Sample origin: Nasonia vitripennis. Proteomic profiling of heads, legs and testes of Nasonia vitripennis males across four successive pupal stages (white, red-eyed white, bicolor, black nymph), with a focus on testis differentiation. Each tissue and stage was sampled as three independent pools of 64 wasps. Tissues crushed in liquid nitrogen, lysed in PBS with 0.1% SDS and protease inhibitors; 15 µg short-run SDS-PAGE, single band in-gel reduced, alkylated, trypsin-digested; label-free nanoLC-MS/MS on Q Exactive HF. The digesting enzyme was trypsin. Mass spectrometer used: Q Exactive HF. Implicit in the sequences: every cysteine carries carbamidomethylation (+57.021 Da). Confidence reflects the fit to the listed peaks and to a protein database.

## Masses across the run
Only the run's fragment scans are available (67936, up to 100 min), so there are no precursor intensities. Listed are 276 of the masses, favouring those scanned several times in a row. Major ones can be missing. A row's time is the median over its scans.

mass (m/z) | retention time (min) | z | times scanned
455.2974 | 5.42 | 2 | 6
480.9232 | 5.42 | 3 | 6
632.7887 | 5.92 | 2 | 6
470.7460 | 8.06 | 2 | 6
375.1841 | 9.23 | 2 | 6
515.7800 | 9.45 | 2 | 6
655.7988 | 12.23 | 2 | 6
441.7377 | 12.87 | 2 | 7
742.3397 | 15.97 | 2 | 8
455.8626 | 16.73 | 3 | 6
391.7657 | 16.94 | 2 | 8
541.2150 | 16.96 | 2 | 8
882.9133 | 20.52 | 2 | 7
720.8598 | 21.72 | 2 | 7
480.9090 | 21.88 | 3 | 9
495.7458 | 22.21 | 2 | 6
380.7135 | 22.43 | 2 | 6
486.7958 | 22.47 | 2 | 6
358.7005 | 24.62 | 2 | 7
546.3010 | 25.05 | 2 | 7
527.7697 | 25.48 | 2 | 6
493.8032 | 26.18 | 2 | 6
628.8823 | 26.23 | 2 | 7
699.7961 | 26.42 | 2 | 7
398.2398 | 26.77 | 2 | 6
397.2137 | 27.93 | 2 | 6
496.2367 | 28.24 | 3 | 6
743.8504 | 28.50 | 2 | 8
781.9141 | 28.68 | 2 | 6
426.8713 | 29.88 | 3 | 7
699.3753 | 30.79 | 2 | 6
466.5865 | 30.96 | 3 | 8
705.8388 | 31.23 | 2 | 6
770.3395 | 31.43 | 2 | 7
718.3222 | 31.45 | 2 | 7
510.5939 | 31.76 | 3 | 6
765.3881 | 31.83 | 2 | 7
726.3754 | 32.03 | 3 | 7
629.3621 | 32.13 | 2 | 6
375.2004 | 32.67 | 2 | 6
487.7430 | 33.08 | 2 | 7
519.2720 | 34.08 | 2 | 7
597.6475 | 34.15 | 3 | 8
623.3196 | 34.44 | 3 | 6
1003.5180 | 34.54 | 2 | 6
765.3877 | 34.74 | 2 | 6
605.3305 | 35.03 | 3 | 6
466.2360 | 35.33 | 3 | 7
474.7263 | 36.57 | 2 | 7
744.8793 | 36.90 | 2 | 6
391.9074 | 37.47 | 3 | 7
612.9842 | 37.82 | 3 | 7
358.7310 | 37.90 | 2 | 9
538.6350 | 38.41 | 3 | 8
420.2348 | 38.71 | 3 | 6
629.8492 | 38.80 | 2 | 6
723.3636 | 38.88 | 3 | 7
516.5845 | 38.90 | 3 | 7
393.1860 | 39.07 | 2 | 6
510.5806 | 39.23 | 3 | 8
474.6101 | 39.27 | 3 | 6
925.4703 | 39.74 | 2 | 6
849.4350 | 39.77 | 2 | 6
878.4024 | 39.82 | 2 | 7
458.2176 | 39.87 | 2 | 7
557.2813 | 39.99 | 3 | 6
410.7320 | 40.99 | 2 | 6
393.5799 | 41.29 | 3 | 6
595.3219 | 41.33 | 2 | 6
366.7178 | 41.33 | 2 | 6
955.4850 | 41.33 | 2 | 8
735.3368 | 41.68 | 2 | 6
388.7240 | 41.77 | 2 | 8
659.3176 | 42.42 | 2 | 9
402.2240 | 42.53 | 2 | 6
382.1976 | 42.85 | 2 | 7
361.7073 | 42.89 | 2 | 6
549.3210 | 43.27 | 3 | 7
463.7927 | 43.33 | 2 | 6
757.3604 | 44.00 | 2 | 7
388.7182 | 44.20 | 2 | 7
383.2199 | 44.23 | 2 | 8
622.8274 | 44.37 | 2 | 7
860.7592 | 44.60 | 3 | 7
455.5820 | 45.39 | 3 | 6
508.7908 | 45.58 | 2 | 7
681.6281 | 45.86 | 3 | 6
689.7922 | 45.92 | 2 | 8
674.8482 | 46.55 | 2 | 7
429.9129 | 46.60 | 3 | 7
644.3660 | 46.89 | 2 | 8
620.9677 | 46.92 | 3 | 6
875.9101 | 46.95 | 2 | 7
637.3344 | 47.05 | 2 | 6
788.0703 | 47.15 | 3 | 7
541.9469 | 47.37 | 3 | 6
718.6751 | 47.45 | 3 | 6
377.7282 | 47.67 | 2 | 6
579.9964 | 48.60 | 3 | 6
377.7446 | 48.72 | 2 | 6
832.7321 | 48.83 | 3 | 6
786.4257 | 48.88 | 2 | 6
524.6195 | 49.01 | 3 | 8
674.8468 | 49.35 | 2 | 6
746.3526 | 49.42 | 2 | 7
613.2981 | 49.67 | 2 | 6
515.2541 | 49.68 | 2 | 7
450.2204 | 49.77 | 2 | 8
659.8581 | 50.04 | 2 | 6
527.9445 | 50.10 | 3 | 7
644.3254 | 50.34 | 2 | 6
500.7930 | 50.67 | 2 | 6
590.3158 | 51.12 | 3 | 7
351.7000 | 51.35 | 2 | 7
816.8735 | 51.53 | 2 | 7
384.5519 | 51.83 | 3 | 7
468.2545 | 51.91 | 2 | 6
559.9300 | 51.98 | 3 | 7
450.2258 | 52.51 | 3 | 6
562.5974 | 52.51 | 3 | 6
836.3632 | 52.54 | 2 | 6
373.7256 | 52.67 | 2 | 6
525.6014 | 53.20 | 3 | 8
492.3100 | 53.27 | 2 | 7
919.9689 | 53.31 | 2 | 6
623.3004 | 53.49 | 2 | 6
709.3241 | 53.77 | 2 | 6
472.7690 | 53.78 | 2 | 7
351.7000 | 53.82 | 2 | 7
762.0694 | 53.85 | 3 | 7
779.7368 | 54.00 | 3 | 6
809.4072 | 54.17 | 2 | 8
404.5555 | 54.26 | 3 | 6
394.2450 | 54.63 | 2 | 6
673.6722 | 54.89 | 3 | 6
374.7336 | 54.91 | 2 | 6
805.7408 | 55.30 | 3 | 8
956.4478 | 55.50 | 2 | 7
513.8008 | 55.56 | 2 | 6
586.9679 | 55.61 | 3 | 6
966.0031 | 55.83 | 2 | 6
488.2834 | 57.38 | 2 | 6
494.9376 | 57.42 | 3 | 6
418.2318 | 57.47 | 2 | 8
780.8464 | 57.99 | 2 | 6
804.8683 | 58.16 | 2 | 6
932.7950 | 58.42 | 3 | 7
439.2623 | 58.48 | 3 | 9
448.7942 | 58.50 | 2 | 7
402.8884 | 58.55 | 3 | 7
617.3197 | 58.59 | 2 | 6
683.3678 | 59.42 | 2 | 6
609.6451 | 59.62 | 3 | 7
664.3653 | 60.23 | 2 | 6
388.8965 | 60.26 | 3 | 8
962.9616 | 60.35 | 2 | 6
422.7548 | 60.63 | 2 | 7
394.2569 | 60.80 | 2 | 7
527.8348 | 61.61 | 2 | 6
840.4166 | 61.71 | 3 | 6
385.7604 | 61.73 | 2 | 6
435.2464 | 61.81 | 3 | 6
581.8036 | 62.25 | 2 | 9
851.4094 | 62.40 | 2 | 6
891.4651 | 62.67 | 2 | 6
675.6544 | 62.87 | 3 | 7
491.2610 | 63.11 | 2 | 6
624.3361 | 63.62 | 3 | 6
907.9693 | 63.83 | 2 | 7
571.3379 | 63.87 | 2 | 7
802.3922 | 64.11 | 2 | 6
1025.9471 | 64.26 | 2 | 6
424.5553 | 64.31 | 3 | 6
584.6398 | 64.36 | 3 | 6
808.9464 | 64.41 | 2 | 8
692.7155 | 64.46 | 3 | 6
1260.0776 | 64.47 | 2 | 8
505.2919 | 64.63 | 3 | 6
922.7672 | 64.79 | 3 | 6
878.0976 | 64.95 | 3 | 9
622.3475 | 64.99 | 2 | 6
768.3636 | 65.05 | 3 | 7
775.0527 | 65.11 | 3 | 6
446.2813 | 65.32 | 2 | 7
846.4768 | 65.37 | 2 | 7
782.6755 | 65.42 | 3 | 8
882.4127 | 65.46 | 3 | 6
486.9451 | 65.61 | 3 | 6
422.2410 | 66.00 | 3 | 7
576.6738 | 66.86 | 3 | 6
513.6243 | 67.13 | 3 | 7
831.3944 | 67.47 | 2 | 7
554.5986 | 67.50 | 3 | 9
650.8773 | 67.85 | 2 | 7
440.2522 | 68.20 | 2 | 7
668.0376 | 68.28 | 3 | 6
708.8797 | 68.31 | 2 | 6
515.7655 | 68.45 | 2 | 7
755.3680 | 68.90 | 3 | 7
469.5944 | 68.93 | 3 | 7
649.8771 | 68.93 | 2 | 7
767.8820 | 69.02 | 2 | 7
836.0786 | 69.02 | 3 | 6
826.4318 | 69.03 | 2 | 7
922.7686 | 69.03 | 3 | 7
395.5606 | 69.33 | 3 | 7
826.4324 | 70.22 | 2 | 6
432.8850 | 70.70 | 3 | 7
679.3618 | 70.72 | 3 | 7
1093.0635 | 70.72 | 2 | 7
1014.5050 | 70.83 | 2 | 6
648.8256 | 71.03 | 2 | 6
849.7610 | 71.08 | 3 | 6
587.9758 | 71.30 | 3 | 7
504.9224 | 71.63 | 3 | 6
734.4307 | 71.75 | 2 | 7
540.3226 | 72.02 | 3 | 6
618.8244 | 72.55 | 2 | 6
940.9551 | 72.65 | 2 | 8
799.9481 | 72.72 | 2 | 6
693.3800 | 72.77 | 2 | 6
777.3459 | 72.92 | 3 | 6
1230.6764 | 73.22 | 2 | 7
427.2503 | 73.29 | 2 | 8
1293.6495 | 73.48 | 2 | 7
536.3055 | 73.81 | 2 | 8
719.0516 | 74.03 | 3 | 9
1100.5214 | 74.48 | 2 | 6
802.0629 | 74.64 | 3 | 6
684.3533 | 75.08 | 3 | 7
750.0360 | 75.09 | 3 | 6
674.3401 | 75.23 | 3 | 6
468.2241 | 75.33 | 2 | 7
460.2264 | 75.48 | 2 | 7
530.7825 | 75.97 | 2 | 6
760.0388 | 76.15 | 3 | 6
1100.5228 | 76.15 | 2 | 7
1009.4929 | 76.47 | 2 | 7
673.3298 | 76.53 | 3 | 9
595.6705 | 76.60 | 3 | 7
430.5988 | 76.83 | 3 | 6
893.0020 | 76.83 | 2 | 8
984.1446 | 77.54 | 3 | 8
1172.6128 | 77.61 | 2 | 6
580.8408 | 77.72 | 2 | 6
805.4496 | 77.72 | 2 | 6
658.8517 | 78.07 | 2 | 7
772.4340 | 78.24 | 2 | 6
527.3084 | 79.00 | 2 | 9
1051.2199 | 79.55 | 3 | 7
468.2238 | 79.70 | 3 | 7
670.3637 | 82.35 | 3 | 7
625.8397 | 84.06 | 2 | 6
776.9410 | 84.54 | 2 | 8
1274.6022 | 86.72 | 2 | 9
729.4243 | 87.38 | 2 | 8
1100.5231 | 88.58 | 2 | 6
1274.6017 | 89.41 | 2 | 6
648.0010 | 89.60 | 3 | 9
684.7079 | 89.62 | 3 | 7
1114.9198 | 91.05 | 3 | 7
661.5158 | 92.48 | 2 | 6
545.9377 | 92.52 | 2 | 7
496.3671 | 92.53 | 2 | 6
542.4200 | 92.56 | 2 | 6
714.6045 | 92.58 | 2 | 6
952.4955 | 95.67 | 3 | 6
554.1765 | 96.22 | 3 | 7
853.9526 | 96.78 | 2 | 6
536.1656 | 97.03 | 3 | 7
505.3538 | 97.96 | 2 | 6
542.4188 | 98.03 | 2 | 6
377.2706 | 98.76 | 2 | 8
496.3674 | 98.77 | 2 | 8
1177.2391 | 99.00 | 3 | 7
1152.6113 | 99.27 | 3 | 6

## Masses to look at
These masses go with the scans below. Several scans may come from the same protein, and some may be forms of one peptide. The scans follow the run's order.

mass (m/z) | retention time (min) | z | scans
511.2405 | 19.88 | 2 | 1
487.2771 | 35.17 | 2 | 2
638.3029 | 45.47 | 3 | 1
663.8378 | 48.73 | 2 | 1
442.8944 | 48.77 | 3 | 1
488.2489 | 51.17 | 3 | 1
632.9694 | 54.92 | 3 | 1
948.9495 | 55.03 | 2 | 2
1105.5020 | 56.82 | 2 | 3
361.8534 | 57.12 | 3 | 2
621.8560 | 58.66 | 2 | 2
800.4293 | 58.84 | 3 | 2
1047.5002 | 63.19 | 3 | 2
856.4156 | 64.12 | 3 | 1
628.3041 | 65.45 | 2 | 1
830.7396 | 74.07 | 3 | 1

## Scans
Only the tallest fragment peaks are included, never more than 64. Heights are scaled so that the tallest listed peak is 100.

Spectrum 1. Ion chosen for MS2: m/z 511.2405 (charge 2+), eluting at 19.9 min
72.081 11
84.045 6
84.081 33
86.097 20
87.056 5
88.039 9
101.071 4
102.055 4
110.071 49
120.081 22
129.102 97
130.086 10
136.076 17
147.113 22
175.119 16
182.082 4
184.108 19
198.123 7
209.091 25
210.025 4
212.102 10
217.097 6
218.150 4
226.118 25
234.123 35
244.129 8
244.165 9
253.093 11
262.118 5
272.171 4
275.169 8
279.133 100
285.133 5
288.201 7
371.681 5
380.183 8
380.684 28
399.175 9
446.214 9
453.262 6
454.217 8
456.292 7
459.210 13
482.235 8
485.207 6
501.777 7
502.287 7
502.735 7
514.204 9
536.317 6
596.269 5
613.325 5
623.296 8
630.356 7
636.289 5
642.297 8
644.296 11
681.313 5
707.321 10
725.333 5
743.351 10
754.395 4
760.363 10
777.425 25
Matches: {"NFHDKTPY": "99%"}
Peak identities:
y2: 279.133
imm(H): 110.071
a2: 234.123
imm(K-NH3): 84.081
y6++: 380.684
imm(F): 120.081
imm(Y): 136.076
b6: 743.351
y6: 760.363
b4: 514.204
b3: 399.175
imm(D): 88.039
y7++: 454.217
b5: 642.297
int(HDKT): 482.235
y3: 380.183
y5: 623.296
a1: 87.056
y6-H2O++: 371.681
b2: 262.118
b6-H2O: 725.333
y1: 182.082

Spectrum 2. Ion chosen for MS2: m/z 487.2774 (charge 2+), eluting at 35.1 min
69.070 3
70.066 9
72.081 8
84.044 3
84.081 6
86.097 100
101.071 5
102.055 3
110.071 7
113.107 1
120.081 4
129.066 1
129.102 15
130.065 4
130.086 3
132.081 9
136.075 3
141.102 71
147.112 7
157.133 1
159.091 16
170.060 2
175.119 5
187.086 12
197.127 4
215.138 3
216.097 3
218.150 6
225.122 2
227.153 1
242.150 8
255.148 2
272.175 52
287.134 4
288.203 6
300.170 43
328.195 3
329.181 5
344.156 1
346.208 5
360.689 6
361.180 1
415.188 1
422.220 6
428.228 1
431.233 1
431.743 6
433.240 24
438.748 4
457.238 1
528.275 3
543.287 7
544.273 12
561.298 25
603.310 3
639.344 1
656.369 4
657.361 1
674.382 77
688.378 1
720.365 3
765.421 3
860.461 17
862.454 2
Matches: {"IWIQSQAK": "99%"}
Peak identities:
imm(L/I): 86.097
y6: 674.382
a2: 272.175
b2: 300.170
y5: 561.298
y4: 433.240
y7: 860.461
imm(W): 159.091
y1-H2O: 129.102
y5-NH3: 544.273
int(IQ): 242.150
y1: 147.112
y5-H2O: 543.287
imm(K-NH3): 84.081
y7-NH3++: 422.220
y2: 218.150
y3: 346.208
imm(Q): 101.071
y3-NH3: 329.181
y6-H2O: 656.369
int(SQA): 287.134
y1-NH3: 130.086
y3-H2O: 328.195
int(QS): 216.097
imm(Q-NH3): 84.044
int(IQSQ): 457.238
int(QSQ): 344.156
y6-NH3: 657.361
int(WIQ): 428.228

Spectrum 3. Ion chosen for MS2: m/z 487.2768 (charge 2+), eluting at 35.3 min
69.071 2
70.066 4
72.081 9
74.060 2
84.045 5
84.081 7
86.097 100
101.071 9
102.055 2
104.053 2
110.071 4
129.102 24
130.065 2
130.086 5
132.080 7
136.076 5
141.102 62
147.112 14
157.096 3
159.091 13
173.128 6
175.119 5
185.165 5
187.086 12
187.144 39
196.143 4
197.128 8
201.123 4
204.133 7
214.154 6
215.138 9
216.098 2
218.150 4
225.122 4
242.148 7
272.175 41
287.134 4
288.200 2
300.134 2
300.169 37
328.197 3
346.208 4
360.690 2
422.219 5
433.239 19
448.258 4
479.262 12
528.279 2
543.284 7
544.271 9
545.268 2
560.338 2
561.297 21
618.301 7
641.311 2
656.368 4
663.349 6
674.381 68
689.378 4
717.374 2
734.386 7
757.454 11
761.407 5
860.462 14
The same precursor as scan 2 and at about the same time. The peaks in common include that scan's b2, y1, y2, y3, y4, y5, y6 and y7.
Matches: {"IWIQSQAK": "99%"}
Peak identities:
imm(L/I): 86.097
y6: 674.381
a2: 272.175
b2: 300.169
y1-H2O: 129.102
y5: 561.297
y4: 433.239
y7: 860.462
y1: 147.112
imm(W): 159.091
y5-NH3: 544.271
imm(Q): 101.071
y5-H2O: 543.284
imm(K-NH3): 84.081
y7-NH3++: 422.219
imm(Q-NH3): 84.045
y1-NH3: 130.086
y3: 346.208
y2: 218.150
y2-NH3: 201.123
int(SQA): 287.134
y6-H2O: 656.368
y3-H2O: 328.197
int(QS): 216.098
Probably co-isolated: QLASQMLGK/2 at m/z 488.27, with y2 204.133, b2 242.148, y4 448.258, b5 528.279, y6 663.349, y7 734.386

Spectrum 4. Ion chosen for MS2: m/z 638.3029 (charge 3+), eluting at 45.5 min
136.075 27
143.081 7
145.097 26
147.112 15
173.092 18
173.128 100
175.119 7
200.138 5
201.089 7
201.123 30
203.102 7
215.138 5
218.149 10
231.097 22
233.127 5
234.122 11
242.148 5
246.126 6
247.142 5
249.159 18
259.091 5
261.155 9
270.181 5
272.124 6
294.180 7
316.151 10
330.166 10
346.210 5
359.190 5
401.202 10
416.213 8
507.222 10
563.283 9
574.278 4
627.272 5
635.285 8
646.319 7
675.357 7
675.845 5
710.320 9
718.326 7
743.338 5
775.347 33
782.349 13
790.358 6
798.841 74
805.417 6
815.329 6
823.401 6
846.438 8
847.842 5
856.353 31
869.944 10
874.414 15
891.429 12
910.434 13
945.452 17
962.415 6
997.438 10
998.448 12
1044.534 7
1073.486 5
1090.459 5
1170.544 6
Relative to scan 1, this peptide measures about 891.42 Da heavier. The peaks in common include scan 1's b6. Moved by the same mass: scan 1's y1 to 1073.486 (y9 here), y2 to 1170.544 (y10 here).
Matches: {"NFHDKTPYSIM[Oxidation]FGPDK": "99%"}
Peak identities:
imm(Y): 136.075
y1: 147.112
y8: 910.434
y15-NH3++: 891.429
a2: 234.122
y5: 563.283
y6: 710.320
y8-CH4SO: 846.438
y4: 416.213
y6-CH4SO: 646.319
y10: 1170.544
y7: 823.401
y3: 359.190
y9: 1073.486
b6: 743.338
Probably co-isolated: TEVAVGGWGEGGR/2 at m/z 637.81, with y1 175.119, b2 231.097, b3 330.166, b4 401.202, y7 718.326, y8 775.347, y9 874.414, y10 945.452

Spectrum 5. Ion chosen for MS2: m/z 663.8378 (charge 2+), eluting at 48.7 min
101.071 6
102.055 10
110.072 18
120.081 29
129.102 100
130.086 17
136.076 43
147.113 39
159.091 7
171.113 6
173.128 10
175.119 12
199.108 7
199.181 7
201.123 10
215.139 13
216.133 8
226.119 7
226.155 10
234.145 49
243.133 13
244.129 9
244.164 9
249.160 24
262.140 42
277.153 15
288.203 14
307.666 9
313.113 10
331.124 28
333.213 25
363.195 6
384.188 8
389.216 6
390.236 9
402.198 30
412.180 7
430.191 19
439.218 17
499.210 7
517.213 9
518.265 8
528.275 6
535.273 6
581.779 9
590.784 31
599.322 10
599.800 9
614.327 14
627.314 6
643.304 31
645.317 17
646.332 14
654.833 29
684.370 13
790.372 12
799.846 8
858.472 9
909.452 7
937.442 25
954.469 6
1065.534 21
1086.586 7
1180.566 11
Matches: {"ERLEDFFKDK": "95%"}
Peak identities:
y1-H2O: 129.102
y2: 262.140
y1: 147.113
b5: 643.304
b9++: 590.784
prec-H2O++: 654.833
imm(F): 120.081
b7: 937.442
b8: 1065.534
y1-NH3: 130.086
y5: 684.370
b6: 790.372
b9: 1180.566
y9++: 599.322
a1: 102.055
b9-H2O++: 581.779
y3: 390.236
y2-H2O: 244.129
b4: 528.275

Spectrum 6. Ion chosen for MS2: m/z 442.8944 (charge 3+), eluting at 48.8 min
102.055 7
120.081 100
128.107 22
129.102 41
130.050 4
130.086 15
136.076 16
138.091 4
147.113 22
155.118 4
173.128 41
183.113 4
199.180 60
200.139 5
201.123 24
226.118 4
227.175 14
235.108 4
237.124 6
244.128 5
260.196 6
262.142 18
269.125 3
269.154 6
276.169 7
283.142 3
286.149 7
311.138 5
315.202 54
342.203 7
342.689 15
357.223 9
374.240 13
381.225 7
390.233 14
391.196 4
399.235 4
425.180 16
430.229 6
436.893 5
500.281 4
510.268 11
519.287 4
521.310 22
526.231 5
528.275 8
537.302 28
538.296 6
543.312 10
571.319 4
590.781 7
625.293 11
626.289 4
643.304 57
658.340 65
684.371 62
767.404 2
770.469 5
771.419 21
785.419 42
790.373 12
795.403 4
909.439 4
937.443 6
The same neutral mass as scan 5, at another charge and at about the same time. Shared peaks include scan 5's b5, b6, b7, b9++, y1, y2, y3 and y5.
Matches: {"ERLEDFFKDK": "99%"}
Peak identities:
imm(F): 120.081
y5: 684.371
b5: 643.304
y1-H2O: 129.102
y4: 537.302
y1: 147.113
y2: 262.142
y5++: 342.689
y1-NH3: 130.086
y3: 390.233
b6: 790.373
b5-H2O: 625.293
b4-H2O: 510.268
b4: 528.275
int(FK): 276.169
b9++: 590.781
b2: 286.149
a1: 102.055
b3-H2O: 381.225
y4++: 269.154
b7: 937.443
y2-H2O: 244.128
prec-H2O+++: 436.893
b3: 399.235
y6-H2O++: 391.196
a4: 500.281
y4-H2O: 519.287
b2-NH3: 269.125

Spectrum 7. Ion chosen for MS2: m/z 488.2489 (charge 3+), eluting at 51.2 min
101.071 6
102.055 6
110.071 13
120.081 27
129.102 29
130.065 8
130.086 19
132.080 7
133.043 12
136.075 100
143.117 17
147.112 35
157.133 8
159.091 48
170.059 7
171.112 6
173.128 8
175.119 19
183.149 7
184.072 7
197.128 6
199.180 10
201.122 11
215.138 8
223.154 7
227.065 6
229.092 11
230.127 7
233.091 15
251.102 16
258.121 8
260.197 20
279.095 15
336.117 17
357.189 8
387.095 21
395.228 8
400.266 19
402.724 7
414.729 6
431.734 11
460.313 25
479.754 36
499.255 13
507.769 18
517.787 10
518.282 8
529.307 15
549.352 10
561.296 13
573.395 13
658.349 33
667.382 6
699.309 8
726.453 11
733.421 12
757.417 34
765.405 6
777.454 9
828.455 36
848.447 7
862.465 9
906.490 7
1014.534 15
Matches: {"YDGIWAVEEPKR": "99%"}
Peak identities:
imm(Y): 136.075
imm(W): 159.091
y7: 828.455
y6: 757.417
y5: 658.349
y1: 175.119
y3: 400.266
y8++: 507.769
int(GI-CO): 143.117
b3: 336.117
a2: 251.102
y8: 1014.534
b2: 279.095
y4: 529.307
y8-NH3++: 499.255
int(WA): 258.121
int(GIW): 357.189
int(WA-CO): 230.127
imm(E): 102.055
int(GI): 171.112
y7++: 414.729

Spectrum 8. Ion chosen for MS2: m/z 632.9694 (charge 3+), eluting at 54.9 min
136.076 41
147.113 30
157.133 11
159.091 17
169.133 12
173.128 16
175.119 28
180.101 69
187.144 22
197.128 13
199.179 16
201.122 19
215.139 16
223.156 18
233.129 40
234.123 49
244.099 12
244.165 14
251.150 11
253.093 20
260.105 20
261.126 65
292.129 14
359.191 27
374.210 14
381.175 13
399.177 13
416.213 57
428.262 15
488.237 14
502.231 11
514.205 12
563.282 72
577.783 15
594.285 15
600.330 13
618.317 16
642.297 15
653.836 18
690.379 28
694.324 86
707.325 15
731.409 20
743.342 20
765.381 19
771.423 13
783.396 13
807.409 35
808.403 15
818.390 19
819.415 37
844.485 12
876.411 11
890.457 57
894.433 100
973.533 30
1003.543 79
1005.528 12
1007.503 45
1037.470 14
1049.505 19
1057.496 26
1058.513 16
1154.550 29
Compared with scan 4, this peptide measures about 16.00 Da lighter. Recurring here: scan 4's b6, y1, y3, y4 and y5. Shifted by that mass: scan 4's y6 to 694.324, y7 to 807.409, y8 to 894.433, y9 to 1057.496, y10 to 1154.550.
Matches: {"NFHDKTPYSIMFGPDK": "99%"}
Peak identities:
y8: 894.433
y6: 694.324
y5: 563.282
y3++: 180.101
y4: 416.213
a2: 234.123
imm(Y): 136.076
y7: 807.409
y1: 147.113
y10: 1154.550
y3: 359.191
y9: 1057.496
int(HD): 253.093
b6: 743.342
b14++: 818.390
int(SI): 201.122
int(SI-CO): 173.128
b5: 642.297
y10++: 577.783
b3: 399.177
b4: 514.205
b8++: 502.231
y8-H2O: 876.411

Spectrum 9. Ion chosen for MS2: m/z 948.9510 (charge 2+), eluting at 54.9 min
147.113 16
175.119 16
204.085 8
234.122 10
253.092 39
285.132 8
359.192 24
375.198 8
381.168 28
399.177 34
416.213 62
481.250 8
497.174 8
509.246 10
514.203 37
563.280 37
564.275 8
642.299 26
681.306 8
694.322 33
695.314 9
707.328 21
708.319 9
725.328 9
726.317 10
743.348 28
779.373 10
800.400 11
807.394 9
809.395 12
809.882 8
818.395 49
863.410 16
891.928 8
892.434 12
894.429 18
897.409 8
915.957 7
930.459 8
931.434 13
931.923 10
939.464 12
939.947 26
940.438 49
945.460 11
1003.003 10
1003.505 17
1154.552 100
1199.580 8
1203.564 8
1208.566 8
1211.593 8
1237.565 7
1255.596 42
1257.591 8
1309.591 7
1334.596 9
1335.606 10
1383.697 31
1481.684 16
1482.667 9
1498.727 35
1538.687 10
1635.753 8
Same neutral mass as scan 8, in a different charge state and at about the same time. Recurring here: that scan's b6, y1, y3, y4, y5, y6, y8 and y10.
Matches: {"NFHDKTPYSIMFGPDK": "99%"}
Peak identities:
y10: 1154.552
y4: 416.213
prec-NH3++: 940.438
y11: 1255.596
int(HD): 253.092
b4: 514.203
y5: 563.280
y13: 1498.727
b3: 399.177
y6: 694.322
y12: 1383.697
b3-H2O: 381.168
b6: 743.348
b5: 642.299
prec-H2O++: 939.947
y3: 359.192
y8: 894.429
b12: 1481.684
y1: 147.113
y15++ isotope: 892.434
b6-NH3: 726.317
a2: 234.122
b6-H2O: 725.328
b14: 1635.753
y15++: 891.928
b10: 1203.564
int(FH): 285.132
b4-NH3: 497.174

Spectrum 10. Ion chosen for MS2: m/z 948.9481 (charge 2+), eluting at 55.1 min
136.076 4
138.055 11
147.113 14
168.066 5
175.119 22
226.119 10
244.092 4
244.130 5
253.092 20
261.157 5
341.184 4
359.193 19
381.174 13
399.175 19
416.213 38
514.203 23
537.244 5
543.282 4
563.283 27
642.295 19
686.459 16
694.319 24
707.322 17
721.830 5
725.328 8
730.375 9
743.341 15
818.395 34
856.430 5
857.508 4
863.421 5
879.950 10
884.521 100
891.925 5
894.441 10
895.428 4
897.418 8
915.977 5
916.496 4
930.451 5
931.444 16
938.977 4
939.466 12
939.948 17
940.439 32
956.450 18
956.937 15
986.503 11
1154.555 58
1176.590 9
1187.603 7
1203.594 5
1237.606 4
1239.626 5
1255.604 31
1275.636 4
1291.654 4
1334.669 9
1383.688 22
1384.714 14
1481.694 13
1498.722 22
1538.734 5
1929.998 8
Same neutral mass as scan 8, in a different charge state and at about the same time. Shared peaks include that scan's b14++, y1, y3, y4, y5, y6, y8 and y10.
Matches: {"NFHDKTPYSIMFGPDK": "99%"}
Peak identities:
y10: 1154.555
y4: 416.213
b14++: 818.395
prec-NH3++: 940.439
y11: 1255.604
y5: 563.283
y6: 694.319
b4: 514.203
y13: 1498.722
y12: 1383.688
int(HD): 253.092
b3: 399.175
y3: 359.193
b5: 642.295
prec-H2O++: 939.948
b6: 743.341
y1: 147.113
b12: 1481.694
b3-H2O: 381.174
y8: 894.441
b6-H2O: 725.328
y15++: 891.925
b10: 1203.594
b9-NH3++: 537.244
b13: 1538.734
y2-H2O: 244.130
imm(Y): 136.076
y11-H2O: 1237.606
y3-H2O: 341.184

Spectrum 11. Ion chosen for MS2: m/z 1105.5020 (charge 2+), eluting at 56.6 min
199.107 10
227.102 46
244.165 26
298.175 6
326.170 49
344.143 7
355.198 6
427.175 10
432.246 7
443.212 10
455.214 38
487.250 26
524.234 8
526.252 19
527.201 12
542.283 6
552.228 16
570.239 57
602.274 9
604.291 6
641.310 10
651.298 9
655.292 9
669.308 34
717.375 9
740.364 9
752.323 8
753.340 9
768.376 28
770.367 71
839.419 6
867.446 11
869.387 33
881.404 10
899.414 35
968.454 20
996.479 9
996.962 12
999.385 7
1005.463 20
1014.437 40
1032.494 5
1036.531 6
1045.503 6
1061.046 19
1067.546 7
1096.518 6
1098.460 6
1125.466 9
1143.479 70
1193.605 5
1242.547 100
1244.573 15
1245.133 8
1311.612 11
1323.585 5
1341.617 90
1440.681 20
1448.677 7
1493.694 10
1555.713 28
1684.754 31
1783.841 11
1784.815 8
Matches: {"AEPEVEDVVVEDEPADNEPK": "99%"}
Peak identities:
y11: 1242.547
y12: 1341.617
y7: 770.367
y10: 1143.479
int(PEVED): 570.239
int(PEV): 326.170
int(EP): 227.102
y9: 1014.437
int(EPEV): 455.214
y8: 899.414
int(PEVEDV): 669.308
b8: 869.387
y15: 1684.754
y14: 1555.713
y2: 244.165
y4: 487.250
y13: 1440.681
b9: 968.454
y18++: 1005.463
b5: 526.252
y8-H2O: 881.404
int(EP-CO): 199.107
int(VEDV): 443.212
y10-H2O: 1125.466
b6: 655.292
y5: 602.274
y7-NH3: 753.340
int(VED): 344.143
y3-H2O: 355.198

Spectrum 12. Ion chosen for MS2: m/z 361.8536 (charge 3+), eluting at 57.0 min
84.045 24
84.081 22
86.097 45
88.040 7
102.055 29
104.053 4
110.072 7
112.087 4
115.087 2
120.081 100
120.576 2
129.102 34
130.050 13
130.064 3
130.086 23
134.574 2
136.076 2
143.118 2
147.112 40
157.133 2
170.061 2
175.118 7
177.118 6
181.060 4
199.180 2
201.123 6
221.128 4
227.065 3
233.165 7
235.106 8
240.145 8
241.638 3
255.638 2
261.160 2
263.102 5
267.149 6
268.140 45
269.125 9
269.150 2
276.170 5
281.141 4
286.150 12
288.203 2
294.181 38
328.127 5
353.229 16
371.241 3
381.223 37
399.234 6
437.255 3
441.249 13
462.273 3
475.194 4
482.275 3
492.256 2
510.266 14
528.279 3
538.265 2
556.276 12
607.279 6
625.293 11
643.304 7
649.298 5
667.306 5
Against scan 5, this peptide measures about 243.12 Da lighter. Shared peaks include scan 5's b4, b5 and y1. Moved by the same mass: that scan's y5 to 441.249 (y3 here).
Matches: {"ERLEDFFK": "99%"}
Peak identities:
imm(F): 120.081
imm(L/I): 86.097
b2-H2O: 268.140
y1: 147.112
y2: 294.181
b3-H2O: 381.223
y1-H2O: 129.102
a1: 102.055
imm(E-H2O): 84.045
y1-NH3: 130.086
imm(K-NH3): 84.081
b4-H2O: 510.266
y3: 441.249
y4: 556.276
b2: 286.150
b5-H2O: 625.293
b2-NH3: 269.125
int(DF-CO): 235.106
b5: 643.304
imm(D): 88.040
b3: 399.234
int(DF): 263.102
y5-H2O: 667.306
y2-H2O: 276.170
imm(R-NH3): 112.087
y3++: 221.128
a3: 371.241
b4: 528.279
b2-H2O++: 134.574
b4-H2O++: 255.638
y4-H2O: 538.265

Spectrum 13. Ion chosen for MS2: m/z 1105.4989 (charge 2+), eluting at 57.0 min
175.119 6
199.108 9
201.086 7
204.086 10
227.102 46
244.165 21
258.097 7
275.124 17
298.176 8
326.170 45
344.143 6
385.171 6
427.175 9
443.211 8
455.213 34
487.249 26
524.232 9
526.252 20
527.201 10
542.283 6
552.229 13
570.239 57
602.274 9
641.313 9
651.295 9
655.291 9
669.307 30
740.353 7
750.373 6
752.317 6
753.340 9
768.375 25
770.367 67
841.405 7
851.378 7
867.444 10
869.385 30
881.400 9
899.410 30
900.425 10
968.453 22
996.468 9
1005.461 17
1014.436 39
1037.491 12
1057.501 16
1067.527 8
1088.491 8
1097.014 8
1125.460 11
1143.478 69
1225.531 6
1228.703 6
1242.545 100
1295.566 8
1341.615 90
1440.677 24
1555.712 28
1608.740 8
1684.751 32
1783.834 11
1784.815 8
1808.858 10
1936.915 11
Same precursor as scan 11 and at about the same time. Shared peaks include that scan's y9, y10, y11, y12, y13, y14, y15 and y18++.
Matches: {"AEPEVEDVVVEDEPADNEPK": "99%"}
Peak identities:
y11: 1242.545
y12: 1341.615
y10: 1143.478
y7: 770.367
int(PEVED): 570.239
int(EP): 227.102
int(PEV): 326.170
y9: 1014.436
int(EPEV): 455.213
y15: 1684.751
int(PEVEDV): 669.307
y8: 899.410
b8: 869.385
y14: 1555.712
y4: 487.249
y13: 1440.677
b9: 968.453
y2: 244.165
b5: 526.252
y18++: 1005.461
y16: 1783.834
y10-H2O: 1125.460
int(EP-CO): 199.108
b6: 655.291
y5: 602.274
y7-NH3: 753.340
y8-H2O: 881.400
b15: 1608.740
int(VEDV): 443.211
b10: 1067.527
b2: 201.086
b8-H2O: 851.378
b7-H2O: 752.317
int(VED): 344.143
y11-NH3: 1225.531

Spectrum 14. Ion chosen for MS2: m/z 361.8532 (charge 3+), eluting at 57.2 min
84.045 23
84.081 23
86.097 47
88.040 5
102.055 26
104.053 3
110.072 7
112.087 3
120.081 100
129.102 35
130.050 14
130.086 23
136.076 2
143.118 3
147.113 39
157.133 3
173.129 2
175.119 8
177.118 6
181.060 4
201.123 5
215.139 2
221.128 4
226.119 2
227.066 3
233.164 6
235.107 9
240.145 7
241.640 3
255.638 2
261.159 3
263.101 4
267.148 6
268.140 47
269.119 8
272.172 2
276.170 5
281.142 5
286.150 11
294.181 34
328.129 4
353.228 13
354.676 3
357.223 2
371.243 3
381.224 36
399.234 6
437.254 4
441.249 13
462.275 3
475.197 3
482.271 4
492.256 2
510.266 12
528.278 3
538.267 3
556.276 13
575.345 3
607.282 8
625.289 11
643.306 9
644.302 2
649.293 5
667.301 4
The same precursor as scan 12 and at about the same time. Recurring here: that scan's b3, b4, b5, y1, y2, y3, y3++ and y4.
Matches: {"ERLEDFFK": "99%"}
Peak identities:
imm(F): 120.081
b2-H2O: 268.140
imm(L/I): 86.097
y1: 147.113
b3-H2O: 381.224
y1-H2O: 129.102
y2: 294.181
a1: 102.055
imm(K-NH3): 84.081
imm(E-H2O): 84.045
y1-NH3: 130.086
y4: 556.276
y3: 441.249
b4-H2O: 510.266
b2: 286.150
b5-H2O: 625.289
b5: 643.306
int(DF-CO): 235.107
b3: 399.234
imm(D): 88.040
y2-H2O: 276.170
int(DF): 263.101
y5-H2O: 667.301
y3++: 221.128
a3: 371.243
imm(R-NH3): 112.087
b4: 528.278
y4-H2O: 538.267
b4-H2O++: 255.638

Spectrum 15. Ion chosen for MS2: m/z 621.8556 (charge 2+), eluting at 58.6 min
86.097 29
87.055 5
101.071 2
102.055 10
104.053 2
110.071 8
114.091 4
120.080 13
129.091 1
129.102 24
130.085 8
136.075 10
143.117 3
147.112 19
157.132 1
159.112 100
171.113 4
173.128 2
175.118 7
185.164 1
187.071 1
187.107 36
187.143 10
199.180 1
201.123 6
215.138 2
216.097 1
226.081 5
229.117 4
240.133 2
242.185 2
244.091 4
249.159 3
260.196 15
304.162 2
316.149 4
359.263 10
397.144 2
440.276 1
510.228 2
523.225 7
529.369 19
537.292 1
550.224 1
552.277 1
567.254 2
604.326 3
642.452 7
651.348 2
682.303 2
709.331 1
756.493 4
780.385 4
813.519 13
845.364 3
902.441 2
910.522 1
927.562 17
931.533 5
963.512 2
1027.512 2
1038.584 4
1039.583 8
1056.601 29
Matches: {"SVENGNLGLVLK": "99%"}
Peak identities:
a2: 159.112
b2: 187.107
imm(L/I): 86.097
y10: 1056.601
y1-H2O: 129.102
y5: 529.369
y1: 147.112
y9: 927.562
y2: 260.196
y8: 813.519
y3: 359.263
imm(E): 102.055
y1-NH3: 130.085
y10-NH3: 1039.583
y6: 642.452
int(VE-CO): 201.123
imm(N): 87.055
int(EN-H2O): 226.081
y10-H2O: 1038.584
y7: 756.493
int(EN): 244.091
b3: 316.149
int(LG): 171.113
int(VE): 229.117
int(LG-CO): 143.117
y2-H2O: 242.185
int(EN-CO): 216.097

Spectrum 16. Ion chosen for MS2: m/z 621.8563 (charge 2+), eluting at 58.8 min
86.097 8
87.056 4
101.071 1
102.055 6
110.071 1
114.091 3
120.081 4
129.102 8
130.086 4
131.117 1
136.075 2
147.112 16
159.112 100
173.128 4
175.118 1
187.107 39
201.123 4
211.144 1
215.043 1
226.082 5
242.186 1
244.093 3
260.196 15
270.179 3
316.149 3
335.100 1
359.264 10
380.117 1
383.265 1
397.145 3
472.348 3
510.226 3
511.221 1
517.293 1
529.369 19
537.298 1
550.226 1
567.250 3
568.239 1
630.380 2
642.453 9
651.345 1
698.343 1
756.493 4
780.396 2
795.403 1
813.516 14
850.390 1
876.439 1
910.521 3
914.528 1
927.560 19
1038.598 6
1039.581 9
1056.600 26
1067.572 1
Same precursor as scan 15 and at about the same time. The peaks in common include that scan's y2, y3, y5, y6, y7, y8, y9 and y10.
Matches: {"SVENGNLGLVLK": "99%"}
Peak identities:
a2: 159.112
b2: 187.107
y10: 1056.600
y5: 529.369
y9: 927.560
y1: 147.112
y2: 260.196
y8: 813.516
y3: 359.264
y10-NH3: 1039.581
y6: 642.453
y1-H2O: 129.102
imm(L/I): 86.097
y10-H2O: 1038.598
imm(E): 102.055
int(EN-H2O): 226.082
y1-NH3: 130.086
y7: 756.493
imm(N): 87.056
b3: 316.149
y4: 472.348
int(EN): 244.093
int(GLV): 270.179
y2-H2O: 242.186
int(LGLV): 383.265

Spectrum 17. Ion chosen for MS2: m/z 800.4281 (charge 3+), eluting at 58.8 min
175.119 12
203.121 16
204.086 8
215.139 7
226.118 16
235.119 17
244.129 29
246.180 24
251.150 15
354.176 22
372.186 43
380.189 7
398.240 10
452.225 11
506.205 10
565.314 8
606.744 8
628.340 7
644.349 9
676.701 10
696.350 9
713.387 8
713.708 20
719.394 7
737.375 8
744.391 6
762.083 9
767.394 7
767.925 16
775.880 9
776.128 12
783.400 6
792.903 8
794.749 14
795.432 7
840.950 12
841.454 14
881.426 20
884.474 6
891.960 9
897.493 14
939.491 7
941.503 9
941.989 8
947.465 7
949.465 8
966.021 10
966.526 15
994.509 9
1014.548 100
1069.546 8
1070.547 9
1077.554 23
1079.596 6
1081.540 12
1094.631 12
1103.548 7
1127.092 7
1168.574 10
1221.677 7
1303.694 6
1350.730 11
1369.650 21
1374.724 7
Matches: {"DKQPHLYTLVVRPDNTFEVK": "99%"}
Peak identities:
y17++: 1014.548
b3: 372.186
b2: 244.129
y2: 246.180
b18++: 1077.554
b3-H2O: 354.176
int(PH): 235.119
b2-H2O: 226.118
int(HL): 251.150
y16++ isotope: 966.526
y15++: 897.493
y14++ isotope: 841.454
prec-NH3+++: 794.749
y14++: 840.950
y17+++: 676.701
y16++: 966.021
y19+++: 762.083
y6: 737.375
y8: 949.465
b16++: 939.491
b19++: 1127.092
int(TL): 215.139
b6: 719.394
y11: 1303.694

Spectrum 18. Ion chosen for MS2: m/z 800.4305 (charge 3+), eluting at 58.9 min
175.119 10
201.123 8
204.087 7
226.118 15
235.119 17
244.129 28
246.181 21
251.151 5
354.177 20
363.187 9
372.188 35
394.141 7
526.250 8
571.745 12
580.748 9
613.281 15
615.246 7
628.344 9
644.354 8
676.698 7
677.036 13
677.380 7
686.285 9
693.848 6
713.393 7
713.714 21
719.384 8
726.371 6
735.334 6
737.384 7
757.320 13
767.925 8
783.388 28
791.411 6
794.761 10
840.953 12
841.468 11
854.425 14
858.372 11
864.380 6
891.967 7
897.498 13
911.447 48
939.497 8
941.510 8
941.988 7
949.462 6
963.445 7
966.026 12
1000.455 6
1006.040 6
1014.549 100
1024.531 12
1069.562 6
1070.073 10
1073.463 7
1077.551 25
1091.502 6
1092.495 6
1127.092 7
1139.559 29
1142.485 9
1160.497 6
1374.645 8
Same precursor as scan 17 and at about the same time. Shared peaks include that scan's y2, y6, y8, y14++, y15++, y16++, y17++ and y17+++.
Matches: {"DKQPHLYTLVVRPDNTFEVK": "99%"}
Peak identities:
y17++: 1014.549
b3: 372.188
b2: 244.129
b18++: 1077.551
y2: 246.181
b3-H2O: 354.177
int(PH): 235.119
b2-H2O: 226.118
y15++: 897.498
y17+++ isotope: 677.036
y14++: 840.953
y16++: 966.026
prec-NH3+++: 794.761
y18-NH3++: 1070.073
b16++: 939.497
b6: 719.384
y6: 737.384
y17+++: 676.698
b19++: 1127.092
y8: 949.462
y17-NH3++: 1006.040
int(HL): 251.151
Probably co-isolated: SDQHFAATTNSVDLGAGLSYTDK/3 at m/z 800.04, with y3 363.187, y4 526.250, y5 613.281, b6 686.285, y6 726.371, y7 783.388, y8 854.425, b8 858.372, y9 911.447, y10 1024.531, b10 1073.463, y11 1139.559, b11 1160.497

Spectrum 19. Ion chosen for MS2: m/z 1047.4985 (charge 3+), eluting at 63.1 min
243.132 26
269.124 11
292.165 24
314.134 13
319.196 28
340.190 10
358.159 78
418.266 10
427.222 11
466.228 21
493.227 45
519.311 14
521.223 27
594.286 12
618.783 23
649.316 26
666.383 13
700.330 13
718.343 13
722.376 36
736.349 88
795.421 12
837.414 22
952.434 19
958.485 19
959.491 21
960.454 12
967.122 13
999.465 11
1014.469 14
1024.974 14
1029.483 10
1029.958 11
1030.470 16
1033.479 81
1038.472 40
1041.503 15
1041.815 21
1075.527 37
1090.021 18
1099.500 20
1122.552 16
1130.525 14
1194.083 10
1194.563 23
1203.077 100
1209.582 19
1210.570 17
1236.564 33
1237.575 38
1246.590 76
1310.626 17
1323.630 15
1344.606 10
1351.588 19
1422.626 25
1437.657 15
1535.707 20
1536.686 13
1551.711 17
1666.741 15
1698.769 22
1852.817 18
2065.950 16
Matches: {"IEDYKSPELPGNVYLADHFDDKQGFDK": "99%"}
Peak identities:
y21++: 1203.077
b6: 736.349
y18++: 1033.479
b3: 358.159
y22++: 1246.590
a4: 493.227
y22-H2O++: 1237.575
b9: 1075.527
y6: 722.376
y10: 1236.564
b4: 521.223
b5: 649.316
b2: 243.132
y12: 1422.626
int(YK): 292.165
y10++: 618.783
y21-NH3++: 1194.563
y14: 1698.769
y7: 837.414
prec-NH3+++: 1041.815
y4: 466.228
y9: 1099.500
y13: 1535.707
y11: 1351.588
y8: 952.434
y19++: 1090.021
y23++: 1310.626
y18: 2065.950
y18-NH3++: 1024.974
int(SPE): 314.134
b6-H2O: 718.343
y5: 594.286
int(PGN): 269.124
Probably co-isolated: QLDADNNNSYYEFTVTAK/2 at m/z 1046.98, with y3 319.196, y4 418.266, y5 519.311, y6 666.383, y7 795.421, y8 958.485

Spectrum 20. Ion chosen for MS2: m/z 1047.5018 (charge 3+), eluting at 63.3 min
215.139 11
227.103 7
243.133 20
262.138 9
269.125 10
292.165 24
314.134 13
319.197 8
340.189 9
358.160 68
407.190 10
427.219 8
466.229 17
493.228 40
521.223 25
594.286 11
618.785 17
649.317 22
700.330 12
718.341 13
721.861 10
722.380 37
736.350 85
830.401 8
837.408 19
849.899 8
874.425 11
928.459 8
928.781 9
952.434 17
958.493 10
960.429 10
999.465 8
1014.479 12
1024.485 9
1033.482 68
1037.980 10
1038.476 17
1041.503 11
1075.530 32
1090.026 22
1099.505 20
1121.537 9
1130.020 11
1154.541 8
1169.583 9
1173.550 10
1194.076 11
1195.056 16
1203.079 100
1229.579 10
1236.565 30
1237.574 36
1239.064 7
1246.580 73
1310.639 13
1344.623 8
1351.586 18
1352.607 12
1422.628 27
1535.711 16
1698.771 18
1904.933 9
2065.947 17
The same precursor as scan 19 and at about the same time. Shared peaks include that scan's y13, y14, y18, y18++, y19++, y21++, y22++ and y23++.
Matches: {"IEDYKSPELPGNVYLADHFDDKQGFDK": "99%"}
Peak identities:
y21++: 1203.079
b6: 736.350
y22++: 1246.580
b3: 358.160
y18++: 1033.482
a4: 493.228
y6: 722.380
y22-H2O++: 1237.574
b9: 1075.530
y10: 1236.565
y12: 1422.628
b4: 521.223
int(YK): 292.165
b5: 649.317
y19++: 1090.026
b2: 243.133
y9: 1099.505
y7: 837.408
y14: 1698.771
y11: 1351.586
y10++: 618.785
y4: 466.229
y18: 2065.947
y8: 952.434
y13: 1535.711
y23++: 1310.639
int(SPE): 314.134
b6-H2O: 718.341
a2: 215.139
y21-H2O++: 1194.076
prec-H2O+++: 1041.503
y5: 594.286
b13++: 721.861
int(PGN): 269.125
int(DYK): 407.190
y18-H2O++: 1024.485
y2: 262.138
b17: 1904.933
int(SPEL): 427.219
y20++: 1154.541
int(PE): 227.103

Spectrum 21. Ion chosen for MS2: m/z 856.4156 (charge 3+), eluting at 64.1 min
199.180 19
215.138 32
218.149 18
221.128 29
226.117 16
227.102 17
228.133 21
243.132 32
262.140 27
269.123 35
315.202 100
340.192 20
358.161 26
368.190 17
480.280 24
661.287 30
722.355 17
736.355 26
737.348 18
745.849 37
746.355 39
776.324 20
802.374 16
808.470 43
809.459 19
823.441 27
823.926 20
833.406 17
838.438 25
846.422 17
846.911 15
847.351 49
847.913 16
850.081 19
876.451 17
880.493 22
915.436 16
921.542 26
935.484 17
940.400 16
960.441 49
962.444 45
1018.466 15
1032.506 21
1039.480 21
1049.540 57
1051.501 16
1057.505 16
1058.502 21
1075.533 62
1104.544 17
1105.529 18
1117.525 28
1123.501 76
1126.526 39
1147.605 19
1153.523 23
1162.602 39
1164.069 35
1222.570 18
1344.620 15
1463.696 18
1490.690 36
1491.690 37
Matches: {"IEDYKSPELPGNVYLADHFDDK via the M+2 peak": "99%"}
Peak identities:
y9: 1123.501
b9: 1075.533
y8: 960.441
y7: 847.351
b8: 962.444
y13++ isotope: 746.355
y13 isotope: 1491.690
y13++: 745.849
y13: 1490.690
int(PGN): 269.123
a2: 215.138
b2: 243.132
y5: 661.287
y2: 262.140
b6: 736.355
b3: 358.161
y20-NH3++: 1153.523
b9-NH3: 1058.502
y6: 776.324
prec-NH3+++: 850.081
y13-NH3++: 737.348
y10: 1222.570
b7: 833.406
int(PE): 227.102
y19++: 1104.544
int(PGNV): 368.190
b9-H2O: 1057.505
y16++: 915.436

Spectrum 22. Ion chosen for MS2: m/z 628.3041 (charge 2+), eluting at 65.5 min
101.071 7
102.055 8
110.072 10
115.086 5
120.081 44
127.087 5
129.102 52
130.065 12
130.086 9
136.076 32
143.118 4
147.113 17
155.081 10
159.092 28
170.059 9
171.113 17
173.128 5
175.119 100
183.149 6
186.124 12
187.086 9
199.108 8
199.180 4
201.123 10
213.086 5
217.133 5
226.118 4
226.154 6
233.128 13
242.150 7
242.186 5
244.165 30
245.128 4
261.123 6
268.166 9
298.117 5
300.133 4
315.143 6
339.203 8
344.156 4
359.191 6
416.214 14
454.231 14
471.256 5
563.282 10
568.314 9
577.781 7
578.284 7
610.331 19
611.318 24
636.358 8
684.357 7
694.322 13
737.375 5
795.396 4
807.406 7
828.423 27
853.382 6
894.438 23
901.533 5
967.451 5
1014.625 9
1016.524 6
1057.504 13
Compared with scan 10, this peptide measures about 641.29 Da lighter. Recurring here: that scan's y1, y3, y4, y5, y6 and y8.
Matches: {"TPYSIMFGPDK": "98%"}
Peak identities:
y1-H2O: 129.102
imm(F): 120.081
imm(Y): 136.076
y8: 894.438
y1: 147.113
a2: 171.113
y4: 416.214
y9: 1057.504
y6: 694.322
y5: 563.282
y1-NH3: 130.086
b2: 199.108
y10++ isotope: 578.284
y10++: 577.781
y7: 807.406
y3: 359.191

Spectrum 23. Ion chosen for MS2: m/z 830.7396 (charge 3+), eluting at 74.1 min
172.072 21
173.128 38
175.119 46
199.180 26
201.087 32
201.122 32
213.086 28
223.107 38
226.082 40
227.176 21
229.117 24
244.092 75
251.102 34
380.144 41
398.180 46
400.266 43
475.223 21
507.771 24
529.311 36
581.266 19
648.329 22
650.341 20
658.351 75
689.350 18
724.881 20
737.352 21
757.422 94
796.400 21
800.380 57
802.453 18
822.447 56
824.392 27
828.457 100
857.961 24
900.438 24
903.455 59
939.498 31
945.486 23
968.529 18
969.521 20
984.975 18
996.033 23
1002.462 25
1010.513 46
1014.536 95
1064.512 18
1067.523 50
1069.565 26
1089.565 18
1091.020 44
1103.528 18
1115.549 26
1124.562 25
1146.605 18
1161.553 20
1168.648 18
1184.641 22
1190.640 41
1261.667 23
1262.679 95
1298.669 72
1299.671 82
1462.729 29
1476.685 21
Against scan 7, the neutral mass is about 1027.47 Da heavier. The peaks in common include that scan's y1, y3, y4, y5, y6, y7, y8 and y8++.
Matches: {"ENIDEDIAKYDGIWAVEEPKR": "99%"}
Peak identities:
y7: 828.457
y8: 1014.536
y6: 757.422
y11: 1299.671
b2: 244.092
y5: 658.351
y18++: 1067.523
y1: 175.119
y3: 400.266
b2-H2O: 226.082
y4: 529.311
y12: 1462.729
y19-NH3++: 1115.549
y8++: 507.771
y16++: 945.486
y10: 1184.641
b13: 1476.685
y11++: 650.341

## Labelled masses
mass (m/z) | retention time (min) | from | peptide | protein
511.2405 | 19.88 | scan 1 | NFHDKTPY | Calnexin (A0A7M7QIR3)
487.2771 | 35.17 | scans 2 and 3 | IWIQSQAK | Calnexin (A0A7M7QIR3)
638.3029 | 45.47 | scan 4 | NFHDKTPYSIM[Oxidation]FGPDK | Calnexin (A0A7M7QIR3)
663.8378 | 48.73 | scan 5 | ERLEDFFKDK | Calnexin (A0A7M7QIR3)
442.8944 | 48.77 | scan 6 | ERLEDFFKDK | Calnexin (A0A7M7QIR3)
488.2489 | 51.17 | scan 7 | YDGIWAVEEPKR | Calnexin (A0A7M7QIR3)
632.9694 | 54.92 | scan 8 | NFHDKTPYSIMFGPDK | Calnexin (A0A7M7QIR3)
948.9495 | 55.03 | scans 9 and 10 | NFHDKTPYSIMFGPDK | Calnexin (A0A7M7QIR3)
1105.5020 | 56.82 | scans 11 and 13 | AEPEVEDVVVEDEPADNEPK | Calnexin (A0A7M7QIR3)
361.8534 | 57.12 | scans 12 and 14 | ERLEDFFK | Calnexin (A0A7M7QIR3)
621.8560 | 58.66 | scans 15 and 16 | SVENGNLGLVLK | Calnexin (A0A7M7QIR3)
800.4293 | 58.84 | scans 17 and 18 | DKQPHLYTLVVRPDNTFEVK | Calnexin (A0A7M7QIR3)
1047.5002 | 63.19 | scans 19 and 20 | IEDYKSPELPGNVYLADHFDDKQGFDK | Calnexin (A0A7M7QIR3)
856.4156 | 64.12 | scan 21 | IEDYKSPELPGNVYLADHFDDK via the M+2 peak | Calnexin (A0A7M7QIR3)
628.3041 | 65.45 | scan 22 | TPYSIMFGPDK | Calnexin (A0A7M7QIR3)
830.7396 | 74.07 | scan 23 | ENIDEDIAKYDGIWAVEEPKR | Calnexin (A0A7M7QIR3)

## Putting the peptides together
- Scans 1, 2, 3, 4, 5, 6, 7, 8, 9, 10, 11, 12, 13, 14, 15, 16, 17, 18, 19, 20, 21, 22 and 23: 13 peptides of Calnexin (100124226, A0A7M7QIR3). These scans cover residues 26-80, 82-114, 170-185 and 216-243 of its 571 residues.